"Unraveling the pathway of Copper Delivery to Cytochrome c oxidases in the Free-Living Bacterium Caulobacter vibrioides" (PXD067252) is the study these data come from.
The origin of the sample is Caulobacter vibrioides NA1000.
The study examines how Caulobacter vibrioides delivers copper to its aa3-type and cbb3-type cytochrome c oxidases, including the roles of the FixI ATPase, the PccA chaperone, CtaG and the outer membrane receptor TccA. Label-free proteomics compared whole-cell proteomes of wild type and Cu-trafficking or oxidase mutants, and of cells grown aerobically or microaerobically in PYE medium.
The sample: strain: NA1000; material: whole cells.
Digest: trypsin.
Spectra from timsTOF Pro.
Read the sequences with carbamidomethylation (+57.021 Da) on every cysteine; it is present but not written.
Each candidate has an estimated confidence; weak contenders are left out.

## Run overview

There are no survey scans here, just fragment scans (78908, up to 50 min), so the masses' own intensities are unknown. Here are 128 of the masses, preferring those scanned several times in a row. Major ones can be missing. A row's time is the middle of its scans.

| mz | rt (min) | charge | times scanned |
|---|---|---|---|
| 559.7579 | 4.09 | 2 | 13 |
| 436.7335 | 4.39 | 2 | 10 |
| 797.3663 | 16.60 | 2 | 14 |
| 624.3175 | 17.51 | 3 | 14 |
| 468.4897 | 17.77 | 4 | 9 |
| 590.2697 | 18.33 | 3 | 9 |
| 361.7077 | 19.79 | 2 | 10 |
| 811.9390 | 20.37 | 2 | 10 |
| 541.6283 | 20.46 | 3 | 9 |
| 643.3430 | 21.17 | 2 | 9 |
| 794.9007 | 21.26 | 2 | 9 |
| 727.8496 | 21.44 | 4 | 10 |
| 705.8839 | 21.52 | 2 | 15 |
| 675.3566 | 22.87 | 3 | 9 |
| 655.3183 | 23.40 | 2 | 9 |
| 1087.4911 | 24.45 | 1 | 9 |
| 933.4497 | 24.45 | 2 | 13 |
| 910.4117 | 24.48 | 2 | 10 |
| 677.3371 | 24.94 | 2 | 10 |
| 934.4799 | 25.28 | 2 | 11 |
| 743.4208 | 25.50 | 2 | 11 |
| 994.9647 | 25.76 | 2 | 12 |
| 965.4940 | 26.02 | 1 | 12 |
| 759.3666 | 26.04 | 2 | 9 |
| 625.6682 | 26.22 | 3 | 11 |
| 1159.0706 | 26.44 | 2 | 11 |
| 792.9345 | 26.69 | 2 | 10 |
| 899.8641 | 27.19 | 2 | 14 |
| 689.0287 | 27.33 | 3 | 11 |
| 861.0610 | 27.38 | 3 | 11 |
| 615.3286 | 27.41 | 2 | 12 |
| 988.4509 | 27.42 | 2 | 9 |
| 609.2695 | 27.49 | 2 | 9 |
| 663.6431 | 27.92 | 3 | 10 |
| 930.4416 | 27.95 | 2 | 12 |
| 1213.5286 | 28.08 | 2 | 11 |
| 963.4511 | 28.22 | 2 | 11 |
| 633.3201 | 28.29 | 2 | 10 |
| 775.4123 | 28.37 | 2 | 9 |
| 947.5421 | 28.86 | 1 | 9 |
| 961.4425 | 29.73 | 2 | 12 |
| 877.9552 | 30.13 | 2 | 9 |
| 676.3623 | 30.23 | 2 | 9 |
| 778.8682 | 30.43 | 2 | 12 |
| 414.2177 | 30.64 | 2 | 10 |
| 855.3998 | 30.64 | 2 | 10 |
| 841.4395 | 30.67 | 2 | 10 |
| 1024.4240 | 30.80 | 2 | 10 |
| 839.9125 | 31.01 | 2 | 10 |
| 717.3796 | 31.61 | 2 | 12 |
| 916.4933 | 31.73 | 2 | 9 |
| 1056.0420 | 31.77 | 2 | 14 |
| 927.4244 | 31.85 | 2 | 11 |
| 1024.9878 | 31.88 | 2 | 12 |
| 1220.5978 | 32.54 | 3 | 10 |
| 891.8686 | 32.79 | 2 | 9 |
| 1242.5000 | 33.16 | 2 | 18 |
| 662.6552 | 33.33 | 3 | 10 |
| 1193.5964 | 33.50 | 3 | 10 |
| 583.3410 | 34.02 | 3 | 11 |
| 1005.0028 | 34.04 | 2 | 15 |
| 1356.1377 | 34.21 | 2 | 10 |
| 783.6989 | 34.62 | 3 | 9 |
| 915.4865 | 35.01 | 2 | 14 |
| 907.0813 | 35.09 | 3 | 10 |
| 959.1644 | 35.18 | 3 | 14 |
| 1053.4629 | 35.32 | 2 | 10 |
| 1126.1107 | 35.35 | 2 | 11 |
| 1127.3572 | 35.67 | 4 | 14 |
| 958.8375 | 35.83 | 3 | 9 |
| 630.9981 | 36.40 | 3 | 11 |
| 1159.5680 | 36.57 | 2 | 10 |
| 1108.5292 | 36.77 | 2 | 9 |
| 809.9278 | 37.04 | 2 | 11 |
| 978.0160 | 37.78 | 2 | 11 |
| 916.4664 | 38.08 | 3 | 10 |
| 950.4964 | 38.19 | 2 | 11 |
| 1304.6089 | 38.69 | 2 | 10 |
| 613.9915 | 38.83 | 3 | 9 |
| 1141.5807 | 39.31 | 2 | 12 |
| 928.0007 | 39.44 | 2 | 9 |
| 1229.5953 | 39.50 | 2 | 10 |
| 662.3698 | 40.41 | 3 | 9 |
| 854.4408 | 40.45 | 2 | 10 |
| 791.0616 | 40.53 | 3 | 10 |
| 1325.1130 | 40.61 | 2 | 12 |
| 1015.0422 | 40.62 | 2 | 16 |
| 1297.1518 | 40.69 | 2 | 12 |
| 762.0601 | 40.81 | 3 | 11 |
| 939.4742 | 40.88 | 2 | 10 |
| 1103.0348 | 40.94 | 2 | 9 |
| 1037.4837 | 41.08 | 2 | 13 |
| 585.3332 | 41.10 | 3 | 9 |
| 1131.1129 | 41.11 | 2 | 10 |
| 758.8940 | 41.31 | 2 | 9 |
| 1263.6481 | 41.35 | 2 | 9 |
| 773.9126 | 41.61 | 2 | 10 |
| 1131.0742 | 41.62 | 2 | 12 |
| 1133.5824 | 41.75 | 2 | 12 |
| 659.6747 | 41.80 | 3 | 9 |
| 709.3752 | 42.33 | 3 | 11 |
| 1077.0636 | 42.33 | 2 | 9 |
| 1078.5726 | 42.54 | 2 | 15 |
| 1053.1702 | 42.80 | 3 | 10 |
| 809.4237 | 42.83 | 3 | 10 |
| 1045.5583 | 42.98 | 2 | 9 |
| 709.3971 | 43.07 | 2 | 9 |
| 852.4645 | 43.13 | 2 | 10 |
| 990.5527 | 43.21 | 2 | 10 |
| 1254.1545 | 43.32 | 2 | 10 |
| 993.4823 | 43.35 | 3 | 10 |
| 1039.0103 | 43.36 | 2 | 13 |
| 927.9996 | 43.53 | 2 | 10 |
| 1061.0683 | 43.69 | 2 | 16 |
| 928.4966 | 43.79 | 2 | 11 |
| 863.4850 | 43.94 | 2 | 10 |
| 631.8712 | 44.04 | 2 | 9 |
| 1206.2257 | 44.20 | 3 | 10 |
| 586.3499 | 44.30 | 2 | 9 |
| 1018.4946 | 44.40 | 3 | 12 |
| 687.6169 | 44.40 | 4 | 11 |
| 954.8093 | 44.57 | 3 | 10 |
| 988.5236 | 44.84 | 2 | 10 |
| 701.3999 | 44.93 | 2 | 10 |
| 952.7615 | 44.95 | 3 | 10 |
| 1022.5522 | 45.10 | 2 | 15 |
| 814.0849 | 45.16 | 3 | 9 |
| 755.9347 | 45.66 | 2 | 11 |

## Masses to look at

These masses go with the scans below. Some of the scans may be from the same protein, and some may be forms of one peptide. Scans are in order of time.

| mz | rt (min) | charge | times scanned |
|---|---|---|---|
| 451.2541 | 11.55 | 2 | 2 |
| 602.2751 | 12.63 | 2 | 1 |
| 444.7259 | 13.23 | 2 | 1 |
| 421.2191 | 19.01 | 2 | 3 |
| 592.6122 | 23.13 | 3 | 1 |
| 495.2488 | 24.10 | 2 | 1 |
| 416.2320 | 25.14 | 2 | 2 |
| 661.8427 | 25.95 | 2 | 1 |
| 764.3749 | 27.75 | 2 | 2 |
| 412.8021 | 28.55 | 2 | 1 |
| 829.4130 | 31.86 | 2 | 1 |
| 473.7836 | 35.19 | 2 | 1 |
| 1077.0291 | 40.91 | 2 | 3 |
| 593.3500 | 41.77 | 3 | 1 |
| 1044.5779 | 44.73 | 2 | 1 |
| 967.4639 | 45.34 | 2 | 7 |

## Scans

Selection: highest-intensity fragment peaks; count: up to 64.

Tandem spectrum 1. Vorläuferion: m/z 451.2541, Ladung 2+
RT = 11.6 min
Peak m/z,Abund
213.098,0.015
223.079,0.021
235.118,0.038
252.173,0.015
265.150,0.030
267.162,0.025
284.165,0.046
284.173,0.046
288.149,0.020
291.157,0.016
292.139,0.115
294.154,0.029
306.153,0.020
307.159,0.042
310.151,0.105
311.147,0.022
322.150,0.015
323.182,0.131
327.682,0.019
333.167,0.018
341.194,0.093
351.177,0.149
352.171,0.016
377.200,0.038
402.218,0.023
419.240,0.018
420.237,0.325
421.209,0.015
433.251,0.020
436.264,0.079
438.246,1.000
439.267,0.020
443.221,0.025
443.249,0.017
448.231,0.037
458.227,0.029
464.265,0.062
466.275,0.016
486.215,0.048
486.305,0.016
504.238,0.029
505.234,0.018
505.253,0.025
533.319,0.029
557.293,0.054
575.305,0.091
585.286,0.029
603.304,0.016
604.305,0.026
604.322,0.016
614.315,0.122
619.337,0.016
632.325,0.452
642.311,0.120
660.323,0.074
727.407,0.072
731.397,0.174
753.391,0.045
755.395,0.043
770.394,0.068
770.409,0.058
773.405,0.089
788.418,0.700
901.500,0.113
Ions assigned: 284.17 (y2+ +HK) | 341.19 (y3+ +G) | 438.25 (y4+ +P) | 575.31 (y5+ +H) | 632.33 (y6+ +G) | 731.40 (y7+ +V) | 788.42 (y8+ +G) | 464.27 (b5+) | 755.40 (b8+ +PGH) | 323.18 (y3-H2O+) | 420.24 (y4-H2O+) | 252.17 (b3-H2O+) | 901.50 (parent+) | 235.12 (internal HP) | 292.14 (internal GHP) | 294.15 (internal VGH) | 351.18 (internal GVGH)
Call: IGVGHPGHK - 0.99
Source protein: Peptidyl-tRNA hydrolase (pth, B8GZU8)

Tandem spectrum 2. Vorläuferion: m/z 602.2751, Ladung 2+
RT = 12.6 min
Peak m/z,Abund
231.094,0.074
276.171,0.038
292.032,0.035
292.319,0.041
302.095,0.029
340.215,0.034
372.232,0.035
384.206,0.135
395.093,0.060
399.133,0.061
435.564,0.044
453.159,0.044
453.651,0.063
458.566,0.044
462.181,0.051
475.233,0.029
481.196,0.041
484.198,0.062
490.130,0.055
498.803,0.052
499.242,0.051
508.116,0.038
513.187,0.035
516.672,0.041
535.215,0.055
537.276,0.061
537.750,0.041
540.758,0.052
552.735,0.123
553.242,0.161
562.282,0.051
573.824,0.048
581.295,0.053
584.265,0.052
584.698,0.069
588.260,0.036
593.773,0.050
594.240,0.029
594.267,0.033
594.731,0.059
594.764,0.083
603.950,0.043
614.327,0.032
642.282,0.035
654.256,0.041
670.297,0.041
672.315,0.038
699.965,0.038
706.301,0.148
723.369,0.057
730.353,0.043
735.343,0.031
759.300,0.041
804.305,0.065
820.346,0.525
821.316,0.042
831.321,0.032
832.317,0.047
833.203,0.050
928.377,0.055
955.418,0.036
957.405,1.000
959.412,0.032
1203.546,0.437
Ions assigned: 276.17 (y2+ +TR) | 706.30 (y6+) | 820.35 (y7+ +N) | 957.41 (y8+ +H) | 552.74 (y9++ +F) | 384.21 (b3+ +VFH) | 670.30 (b6+ +NGD) | 928.38 (b8+ +EE) | 1203.55 (parent+) | 553.24 (y9++ M+1)
Call: VFHNGDEETR - 0.99
Source protein: ABC transporter ATP-binding protein (CA606_10845, A0A290ML50)

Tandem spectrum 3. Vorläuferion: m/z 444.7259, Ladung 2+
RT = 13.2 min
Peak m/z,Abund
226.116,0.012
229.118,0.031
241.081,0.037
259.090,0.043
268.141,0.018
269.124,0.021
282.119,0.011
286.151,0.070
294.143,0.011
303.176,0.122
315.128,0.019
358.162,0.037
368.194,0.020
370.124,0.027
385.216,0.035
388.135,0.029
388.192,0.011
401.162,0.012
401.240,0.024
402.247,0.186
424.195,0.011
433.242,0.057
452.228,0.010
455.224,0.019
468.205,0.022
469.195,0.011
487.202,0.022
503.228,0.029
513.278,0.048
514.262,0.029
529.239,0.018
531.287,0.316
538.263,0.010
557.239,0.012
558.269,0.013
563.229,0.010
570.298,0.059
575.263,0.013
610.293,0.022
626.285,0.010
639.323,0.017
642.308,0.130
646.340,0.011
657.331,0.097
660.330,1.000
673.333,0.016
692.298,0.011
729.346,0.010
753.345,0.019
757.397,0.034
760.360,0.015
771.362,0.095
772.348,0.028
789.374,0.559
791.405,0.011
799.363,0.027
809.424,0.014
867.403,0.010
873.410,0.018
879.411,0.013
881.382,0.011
Ions assigned: 303.18 (y2+ +QR) | 402.25 (y3+ +V) | 531.29 (y4+ +E) | 660.33 (y5+ +E) | 789.37 (y6+ +E) | 229.12 (b2+ +VE) | 358.16 (b3+ +E) | 487.20 (b4+ +E) | 286.15 (y2-NH3+) | 385.22 (y3-NH3+) | 513.28 (y4-H2O+) | 514.26 (y4-NH3+) | 771.36 (y6-H2O+) | 772.35 (y6-NH3+) | 469.20 (b4-H2O+) | 241.08 (internal EE-H2O) | 259.09 (internal EE) | 370.12 (internal EEE-H2O) | 388.14 (internal EEE)
Call: VEEEVQR - 0.99
Source protein: Pole-organizing protein popZ (popZ, A0A0H3C7Y4)
Looks chimeric with: KMGADAVSHGATGK [z=3] - 433.24 (y5+) | 503.23 (b5+) | 570.30 (y6+) | 657.33 (y7+) | 673.33 (b7+) | 760.36 (b8+)

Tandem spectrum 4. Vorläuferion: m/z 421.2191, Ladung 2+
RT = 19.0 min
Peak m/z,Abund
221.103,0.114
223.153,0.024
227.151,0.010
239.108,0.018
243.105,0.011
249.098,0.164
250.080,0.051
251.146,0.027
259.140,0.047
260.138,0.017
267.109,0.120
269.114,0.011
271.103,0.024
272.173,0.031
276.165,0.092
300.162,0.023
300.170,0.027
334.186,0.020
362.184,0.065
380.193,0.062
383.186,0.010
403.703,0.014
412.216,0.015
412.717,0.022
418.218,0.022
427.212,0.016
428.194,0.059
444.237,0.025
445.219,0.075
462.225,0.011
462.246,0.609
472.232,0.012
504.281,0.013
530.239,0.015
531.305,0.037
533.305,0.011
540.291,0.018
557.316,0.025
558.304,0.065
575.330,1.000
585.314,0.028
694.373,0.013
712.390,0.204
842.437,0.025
Ions assigned: none
Call: no reliable match

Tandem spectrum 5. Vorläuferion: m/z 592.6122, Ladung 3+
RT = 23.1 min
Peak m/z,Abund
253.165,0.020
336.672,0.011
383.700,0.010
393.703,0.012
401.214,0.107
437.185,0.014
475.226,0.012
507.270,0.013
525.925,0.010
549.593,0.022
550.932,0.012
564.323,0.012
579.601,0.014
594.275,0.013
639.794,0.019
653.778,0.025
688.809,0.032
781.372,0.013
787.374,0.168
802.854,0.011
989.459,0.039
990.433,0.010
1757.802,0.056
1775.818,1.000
Ions assigned: 401.21 (y3+ +PER) | 336.67 (y5++ +RD) | 787.37 (y6+ +D) | 653.78 (y10++) | 549.59 (y13+++ +ALR) | 989.46 (b8+) | 1775.82 (parent+)
Call: EALRPFCDDRDPER - 0.90
Source protein: histidine kinase (CCNA_03143, A0A0H3CBI6)

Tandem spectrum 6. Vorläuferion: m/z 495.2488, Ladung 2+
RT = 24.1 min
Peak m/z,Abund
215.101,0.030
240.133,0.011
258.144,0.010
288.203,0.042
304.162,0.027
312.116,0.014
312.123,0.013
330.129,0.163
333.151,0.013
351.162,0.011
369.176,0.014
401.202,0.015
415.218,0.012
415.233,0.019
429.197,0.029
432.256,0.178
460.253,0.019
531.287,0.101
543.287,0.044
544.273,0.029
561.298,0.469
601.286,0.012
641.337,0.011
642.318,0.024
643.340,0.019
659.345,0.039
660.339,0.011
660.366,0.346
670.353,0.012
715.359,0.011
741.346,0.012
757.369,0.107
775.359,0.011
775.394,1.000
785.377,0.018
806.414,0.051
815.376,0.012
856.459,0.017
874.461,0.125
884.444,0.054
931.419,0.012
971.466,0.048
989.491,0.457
Ions assigned: none
Call: no reliable match

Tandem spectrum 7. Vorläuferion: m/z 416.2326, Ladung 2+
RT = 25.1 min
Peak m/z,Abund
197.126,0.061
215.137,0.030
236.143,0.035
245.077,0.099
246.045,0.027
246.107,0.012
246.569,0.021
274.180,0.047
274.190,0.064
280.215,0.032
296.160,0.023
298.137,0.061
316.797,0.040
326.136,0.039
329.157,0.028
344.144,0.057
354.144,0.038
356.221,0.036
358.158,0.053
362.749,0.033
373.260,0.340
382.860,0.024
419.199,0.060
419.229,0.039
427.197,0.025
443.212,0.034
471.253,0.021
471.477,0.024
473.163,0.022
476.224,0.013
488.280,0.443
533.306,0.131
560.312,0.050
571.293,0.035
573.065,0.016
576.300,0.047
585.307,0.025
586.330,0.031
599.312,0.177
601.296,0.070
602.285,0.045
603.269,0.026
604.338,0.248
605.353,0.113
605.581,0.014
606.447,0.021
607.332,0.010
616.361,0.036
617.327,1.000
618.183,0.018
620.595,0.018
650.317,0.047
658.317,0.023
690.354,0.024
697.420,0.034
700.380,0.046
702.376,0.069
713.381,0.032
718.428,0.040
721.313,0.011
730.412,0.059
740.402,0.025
Ions assigned: 274.19 (y2+ +VR) | 373.26 (y3+ +V) | 488.28 (y4+ +D) | 617.33 (y5+ +E) | 730.41 (y6+ +L) | 215.14 (b2+ +TL) | 471.25 (y4-NH3+) | 599.31 (y5-H2O+) | 713.38 (y6-NH3+) | 197.13 (b2-H2O+) | 245.08 (internal ED) | 326.14 (internal EDV-H2O) | 344.14 (internal EDV) | 443.21 (internal EDVV)
Call: TLEDVVR - 0.99
Source protein: Pole-organizing protein popZ (popZ, A0A0H3C7Y4)

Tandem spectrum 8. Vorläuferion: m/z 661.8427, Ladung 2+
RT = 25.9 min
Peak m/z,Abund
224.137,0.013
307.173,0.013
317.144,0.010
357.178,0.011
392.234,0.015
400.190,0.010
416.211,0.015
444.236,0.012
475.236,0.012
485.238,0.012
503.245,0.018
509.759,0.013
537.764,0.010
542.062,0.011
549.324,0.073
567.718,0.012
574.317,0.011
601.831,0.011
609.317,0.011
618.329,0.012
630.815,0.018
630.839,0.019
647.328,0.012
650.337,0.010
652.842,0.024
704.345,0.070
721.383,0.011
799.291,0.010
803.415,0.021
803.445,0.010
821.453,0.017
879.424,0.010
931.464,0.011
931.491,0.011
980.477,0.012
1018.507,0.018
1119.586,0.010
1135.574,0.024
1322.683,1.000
Ions assigned: 549.32 (y4+) | 721.38 (y6+ +GD) | 618.33 (y11++) | 503.25 (b5+) | 647.33 (y5-NH3+) | 704.35 (y6-NH3+) | 803.42 (y7-NH3+) | 931.46 (y8-NH3+) | 1018.51 (y9-NH3+) | 509.76 (y9-NH3++) | 609.32 (y11-H2O++) | 357.18 (b4-H2O+) | 485.24 (b5-H2O+) | 652.84 (parent-H2O++) | 1322.68 (parent+)
Call: SVTSQVGDAFRR - 0.90
Source protein: Peptidyl-tRNA hydrolase (pth, B8GZU8)

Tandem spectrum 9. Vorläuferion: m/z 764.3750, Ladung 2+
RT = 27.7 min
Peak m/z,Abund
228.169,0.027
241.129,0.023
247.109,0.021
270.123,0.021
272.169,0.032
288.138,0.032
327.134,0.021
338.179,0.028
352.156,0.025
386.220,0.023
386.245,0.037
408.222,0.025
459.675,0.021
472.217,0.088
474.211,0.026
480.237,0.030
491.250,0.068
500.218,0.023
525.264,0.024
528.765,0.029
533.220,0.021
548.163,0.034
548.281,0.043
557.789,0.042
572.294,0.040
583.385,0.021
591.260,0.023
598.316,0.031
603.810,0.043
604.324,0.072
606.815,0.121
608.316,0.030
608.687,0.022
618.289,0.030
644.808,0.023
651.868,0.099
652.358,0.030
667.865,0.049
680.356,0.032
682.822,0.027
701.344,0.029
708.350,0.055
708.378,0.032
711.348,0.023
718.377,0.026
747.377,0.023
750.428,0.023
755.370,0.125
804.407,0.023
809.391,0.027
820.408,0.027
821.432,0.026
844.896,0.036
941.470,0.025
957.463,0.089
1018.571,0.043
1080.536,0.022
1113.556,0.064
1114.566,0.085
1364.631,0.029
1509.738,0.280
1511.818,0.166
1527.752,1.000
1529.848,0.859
Ions assigned: 491.25 (y4+) | 604.32 (y5+ +I) | 820.41 (y7+ +TD) | 957.46 (y8+ +H) | 528.77 (y9++ +V) | 1113.56 (y10+ +G) | 606.82 (y11++ +V) | 472.22 (b4+) | 708.35 (b6+ +VH) | 809.39 (b7+ +T) | 474.21 (y4-NH3+) | 701.34 (y6-H2O+) | 548.28 (y10-H2O++) | 618.29 (b11-H2O++) | 1364.63 (b12-NH3+) | 682.82 (b12-NH3++) | 288.14 (a2+) | 680.36 (a6+) | 755.37 (parent-H2O++) | 1527.75 (parent+) | 1114.57 (y10+ M+1)
Call: EWVGVHTDISEQK - 0.99
Source protein: histidine kinase (CCNA_03143, A0A0H3CBI6)

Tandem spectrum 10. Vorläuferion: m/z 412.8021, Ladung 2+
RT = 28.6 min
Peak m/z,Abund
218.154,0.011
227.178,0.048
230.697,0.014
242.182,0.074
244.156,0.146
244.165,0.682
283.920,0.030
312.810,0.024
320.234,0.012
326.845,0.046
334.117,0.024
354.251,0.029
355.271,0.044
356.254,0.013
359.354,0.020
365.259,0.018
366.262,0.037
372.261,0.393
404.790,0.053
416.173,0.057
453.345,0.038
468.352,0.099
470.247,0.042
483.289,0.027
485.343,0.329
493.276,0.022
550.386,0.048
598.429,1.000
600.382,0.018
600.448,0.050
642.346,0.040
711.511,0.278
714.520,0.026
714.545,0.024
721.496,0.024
Ions assigned: 244.17 (y2+ +PK) | 372.26 (y3+ +K) | 485.34 (y4+ +L) | 598.43 (y5+ +L) | 711.51 (y6+ +L) | 356.25 (y6++) | 227.18 (b2+ +LL) | 453.35 (b4+ +LL) | 354.25 (y3-H2O+) | 355.27 (internal LLK) | 468.35 (internal LLLK)
Call: LLLLKPK - 0.99
Source protein: Peptidyl-tRNA hydrolase (pth, B8GZU8)

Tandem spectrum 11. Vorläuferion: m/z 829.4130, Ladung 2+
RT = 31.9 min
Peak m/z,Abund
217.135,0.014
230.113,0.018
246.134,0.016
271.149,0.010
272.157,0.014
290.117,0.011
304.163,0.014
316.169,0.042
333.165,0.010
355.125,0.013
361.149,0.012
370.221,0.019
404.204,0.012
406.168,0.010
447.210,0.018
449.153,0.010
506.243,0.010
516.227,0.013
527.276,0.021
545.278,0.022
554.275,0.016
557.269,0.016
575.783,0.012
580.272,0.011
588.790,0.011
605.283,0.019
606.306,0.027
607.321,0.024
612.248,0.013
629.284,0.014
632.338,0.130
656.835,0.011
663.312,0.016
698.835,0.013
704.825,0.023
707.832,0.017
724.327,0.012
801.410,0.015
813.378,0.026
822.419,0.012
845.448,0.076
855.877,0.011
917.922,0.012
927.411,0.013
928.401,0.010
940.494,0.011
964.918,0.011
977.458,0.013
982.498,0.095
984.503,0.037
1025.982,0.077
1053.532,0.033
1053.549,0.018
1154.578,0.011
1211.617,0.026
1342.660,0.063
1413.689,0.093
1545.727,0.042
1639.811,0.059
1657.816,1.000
Ions assigned: 304.16 (y2+ +ER) | 632.34 (y5+ +LTN) | 845.45 (y7+ +NV) | 982.50 (y8+ +H) | 1053.55 (y9+ +A) | 527.28 (y9++) | 1211.62 (y11+ +SA) | 606.31 (y11++) | 1342.66 (y12+ +M) | 1413.69 (y13+ +A) | 316.17 (b3+ +LMA) | 447.21 (b4+ +M) | 605.28 (b6+ +SA) | 813.38 (b8+ +AH) | 927.41 (b9+ +N) | 554.28 (y10-NH3++) | 663.31 (y12-NH3++) | 698.84 (y13-NH3++) | 516.23 (b5-H2O+) | 217.14 (a2+) | 1657.82 (parent+) | 230.11 (internal SAA) | 290.12 (internal AMS)
Call: LMAMSAAHNVLTNER - 0.99
Source protein: histidine kinase (CCNA_03143, A0A0H3CBI6)

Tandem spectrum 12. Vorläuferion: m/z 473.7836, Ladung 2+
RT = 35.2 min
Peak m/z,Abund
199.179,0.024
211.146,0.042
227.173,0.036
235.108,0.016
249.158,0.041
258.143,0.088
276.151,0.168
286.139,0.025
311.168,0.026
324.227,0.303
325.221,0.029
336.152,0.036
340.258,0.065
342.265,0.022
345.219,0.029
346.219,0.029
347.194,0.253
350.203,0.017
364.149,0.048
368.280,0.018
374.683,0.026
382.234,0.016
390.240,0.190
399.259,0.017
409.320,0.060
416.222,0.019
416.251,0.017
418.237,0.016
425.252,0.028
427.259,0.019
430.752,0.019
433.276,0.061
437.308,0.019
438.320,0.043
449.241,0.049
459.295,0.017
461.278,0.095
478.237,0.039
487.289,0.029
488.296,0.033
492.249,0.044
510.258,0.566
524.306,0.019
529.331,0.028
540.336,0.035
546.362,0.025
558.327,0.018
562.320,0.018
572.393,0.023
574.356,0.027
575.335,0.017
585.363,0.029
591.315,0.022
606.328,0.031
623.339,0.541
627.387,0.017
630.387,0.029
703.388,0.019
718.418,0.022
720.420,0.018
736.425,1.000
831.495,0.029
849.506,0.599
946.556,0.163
Ions assigned: none
Call: no confident match

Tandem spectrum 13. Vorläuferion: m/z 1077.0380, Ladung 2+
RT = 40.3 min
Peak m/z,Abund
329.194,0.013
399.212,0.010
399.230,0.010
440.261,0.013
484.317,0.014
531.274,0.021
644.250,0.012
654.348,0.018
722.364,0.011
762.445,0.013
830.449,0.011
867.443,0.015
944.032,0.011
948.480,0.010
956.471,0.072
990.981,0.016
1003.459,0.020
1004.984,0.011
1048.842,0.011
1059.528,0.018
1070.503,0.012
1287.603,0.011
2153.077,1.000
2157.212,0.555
Ions assigned: 329.19 (y3+ +PGR) | 531.27 (y5+ +MA) | 1003.46 (y9+) | 1287.60 (y11+ +FH) | 956.47 (y17++) | 654.35 (b6+) | 2153.08 (parent+)
Call: LQPTDVIVFHDEIDMAPGR - 0.90
Source protein: Peptidyl-tRNA hydrolase (pth, B8GZU8)

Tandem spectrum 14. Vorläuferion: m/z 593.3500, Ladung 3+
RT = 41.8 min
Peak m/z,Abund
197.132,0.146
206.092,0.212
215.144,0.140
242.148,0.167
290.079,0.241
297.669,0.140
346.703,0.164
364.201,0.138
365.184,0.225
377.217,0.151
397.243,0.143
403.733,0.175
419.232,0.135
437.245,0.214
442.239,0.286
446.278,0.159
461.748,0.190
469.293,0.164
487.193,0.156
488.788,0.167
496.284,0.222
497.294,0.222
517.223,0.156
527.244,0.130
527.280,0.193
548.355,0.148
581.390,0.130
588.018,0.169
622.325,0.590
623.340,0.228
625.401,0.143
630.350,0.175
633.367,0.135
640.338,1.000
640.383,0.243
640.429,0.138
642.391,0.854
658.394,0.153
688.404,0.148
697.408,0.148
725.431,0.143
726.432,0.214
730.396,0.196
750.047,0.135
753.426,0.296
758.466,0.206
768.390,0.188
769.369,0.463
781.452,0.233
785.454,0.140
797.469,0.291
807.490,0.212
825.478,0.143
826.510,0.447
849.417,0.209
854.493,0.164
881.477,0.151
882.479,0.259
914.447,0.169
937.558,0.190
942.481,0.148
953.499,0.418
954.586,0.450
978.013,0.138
Ions assigned: 446.28 (y3+ +WLK) | 642.39 (y5+ +PV) | 826.51 (y7+ +AL) | 954.59 (y8+ +Q) | 442.24 (b4+) | 640.34 (b6+ +PT) | 753.43 (b7+ +L) | 377.22 (b7++) | 937.56 (y8-NH3+) | 622.33 (b6-H2O+) | 403.73 (b8-H2O++) | 725.43 (a7+)
Call: TRPSPTLAQALPVWLK - 0.90
Source protein: Chromate transport protein (CCNA_01153, A0A0H3C790)

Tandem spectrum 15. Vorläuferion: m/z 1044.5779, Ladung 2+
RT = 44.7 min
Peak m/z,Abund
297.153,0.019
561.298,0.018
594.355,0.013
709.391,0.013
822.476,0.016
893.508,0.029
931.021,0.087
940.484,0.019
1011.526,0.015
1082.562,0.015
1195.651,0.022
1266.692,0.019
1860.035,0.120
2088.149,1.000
Ions assigned: 561.30 (y6+) | 940.48 (y9+ +HEL) | 1011.53 (y10+ +A) | 1082.56 (y11+ +A) | 1195.65 (y12+ +L) | 1266.69 (y13+ +A) | 1860.04 (y20+) | 709.39 (b8+) | 822.48 (b9+ +L) | 893.51 (b10+ +A) | 2088.15 (parent+)
Call: VEPGAALALALAAHELGTNAAK - 0.90
Source protein: histidine kinase (CCNA_03143, A0A0H3CBI6)

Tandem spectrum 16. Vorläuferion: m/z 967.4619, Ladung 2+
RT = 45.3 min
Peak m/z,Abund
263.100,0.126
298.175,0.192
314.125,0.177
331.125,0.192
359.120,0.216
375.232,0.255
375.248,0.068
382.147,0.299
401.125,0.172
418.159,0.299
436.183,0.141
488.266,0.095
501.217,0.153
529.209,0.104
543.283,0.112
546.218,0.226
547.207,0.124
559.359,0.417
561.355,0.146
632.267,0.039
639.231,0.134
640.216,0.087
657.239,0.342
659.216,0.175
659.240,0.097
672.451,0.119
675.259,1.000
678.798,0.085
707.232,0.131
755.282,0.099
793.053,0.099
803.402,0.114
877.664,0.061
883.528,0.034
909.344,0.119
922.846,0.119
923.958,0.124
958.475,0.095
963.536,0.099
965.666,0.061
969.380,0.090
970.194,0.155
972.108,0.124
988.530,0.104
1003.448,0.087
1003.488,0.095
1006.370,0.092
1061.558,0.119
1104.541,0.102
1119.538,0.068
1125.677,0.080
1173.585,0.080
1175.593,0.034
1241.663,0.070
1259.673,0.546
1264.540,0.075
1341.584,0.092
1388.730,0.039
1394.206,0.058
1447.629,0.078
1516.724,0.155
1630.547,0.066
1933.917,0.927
Ions assigned: 375.23 (y3+ +SIR) | 559.36 (y5+ +LA) | 672.45 (y6+ +I) | 1061.56 (y9+ +MEE) | 1259.67 (y11+ +PT) | 1388.73 (y12+ +E) | 923.96 (y16++) | 331.13 (b3+ +SDQ) | 418.16 (b4+ +S) | 546.22 (b5+ +Q) | 675.26 (b6+ +E) | 1241.66 (y11-H2O+) | 401.13 (b4-NH3+) | 657.24 (b6-H2O+) | 755.28 (b7-NH3+) | 958.48 (parent-H2O++) | 1933.92 (parent+)
Call: SDQSQEPTMEEILASIR - 0.99
Source protein: Pole-organizing protein popZ (popZ, A0A0H3C7Y4)

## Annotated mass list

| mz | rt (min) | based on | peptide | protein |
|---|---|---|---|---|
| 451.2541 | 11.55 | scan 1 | IGVGHPGHK | pth |
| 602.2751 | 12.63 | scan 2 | VFHNGDEETR | ABC transporter ATP-binding protein (A0A290ML50) |
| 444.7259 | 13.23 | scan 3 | VEEEVQR | popZ |
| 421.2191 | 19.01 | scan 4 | unknown | - |
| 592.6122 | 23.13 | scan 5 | EALRPFCDDRDPER | histidine kinase (A0A0H3CBI6) |
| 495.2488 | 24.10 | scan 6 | unknown | - |
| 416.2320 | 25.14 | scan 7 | TLEDVVR | popZ |
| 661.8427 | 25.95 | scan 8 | SVTSQVGDAFRR | pth |
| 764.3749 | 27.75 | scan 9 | EWVGVHTDISEQK | histidine kinase (A0A0H3CBI6) |
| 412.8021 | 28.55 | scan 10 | LLLLKPK | pth |
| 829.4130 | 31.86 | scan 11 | LMAMSAAHNVLTNER | histidine kinase (A0A0H3CBI6) |
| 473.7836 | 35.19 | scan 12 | unknown | - |
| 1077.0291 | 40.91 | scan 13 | LQPTDVIVFHDEIDMAPGR | pth |
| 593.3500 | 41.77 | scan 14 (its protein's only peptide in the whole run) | TRPSPTLAQALPVWLK | Chromate transport protein (A0A0H3C790) (rests on one peptide) |
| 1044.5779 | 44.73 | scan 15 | VEPGAALALALAAHELGTNAAK | histidine kinase (A0A0H3CBI6) |
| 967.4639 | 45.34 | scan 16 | SDQSQEPTMEEILASIR | popZ |

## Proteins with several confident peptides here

- Scans 1, 8, 10 and 13: 4 peptides of Peptidyl-tRNA hydrolase (pth, B8GZU8). These scans cover residues 60-66, 85-103, 120-131 and 134-142 of its 205 residues.
- Scans 3, 7 and 16: 3 peptides of Pole-organizing protein popZ (popZ, A0A0H3C7Y4). These scans cover residues 2-18, 135-141 and 164-170 of its 177 residues.
- Scans 5, 9, 11 and 15: 4 peptides of histidine kinase (CCNA_03143, A0A0H3CBI6). These scans cover residues 238-250, 425-439, 451-464 and 474-495 of its 589 residues.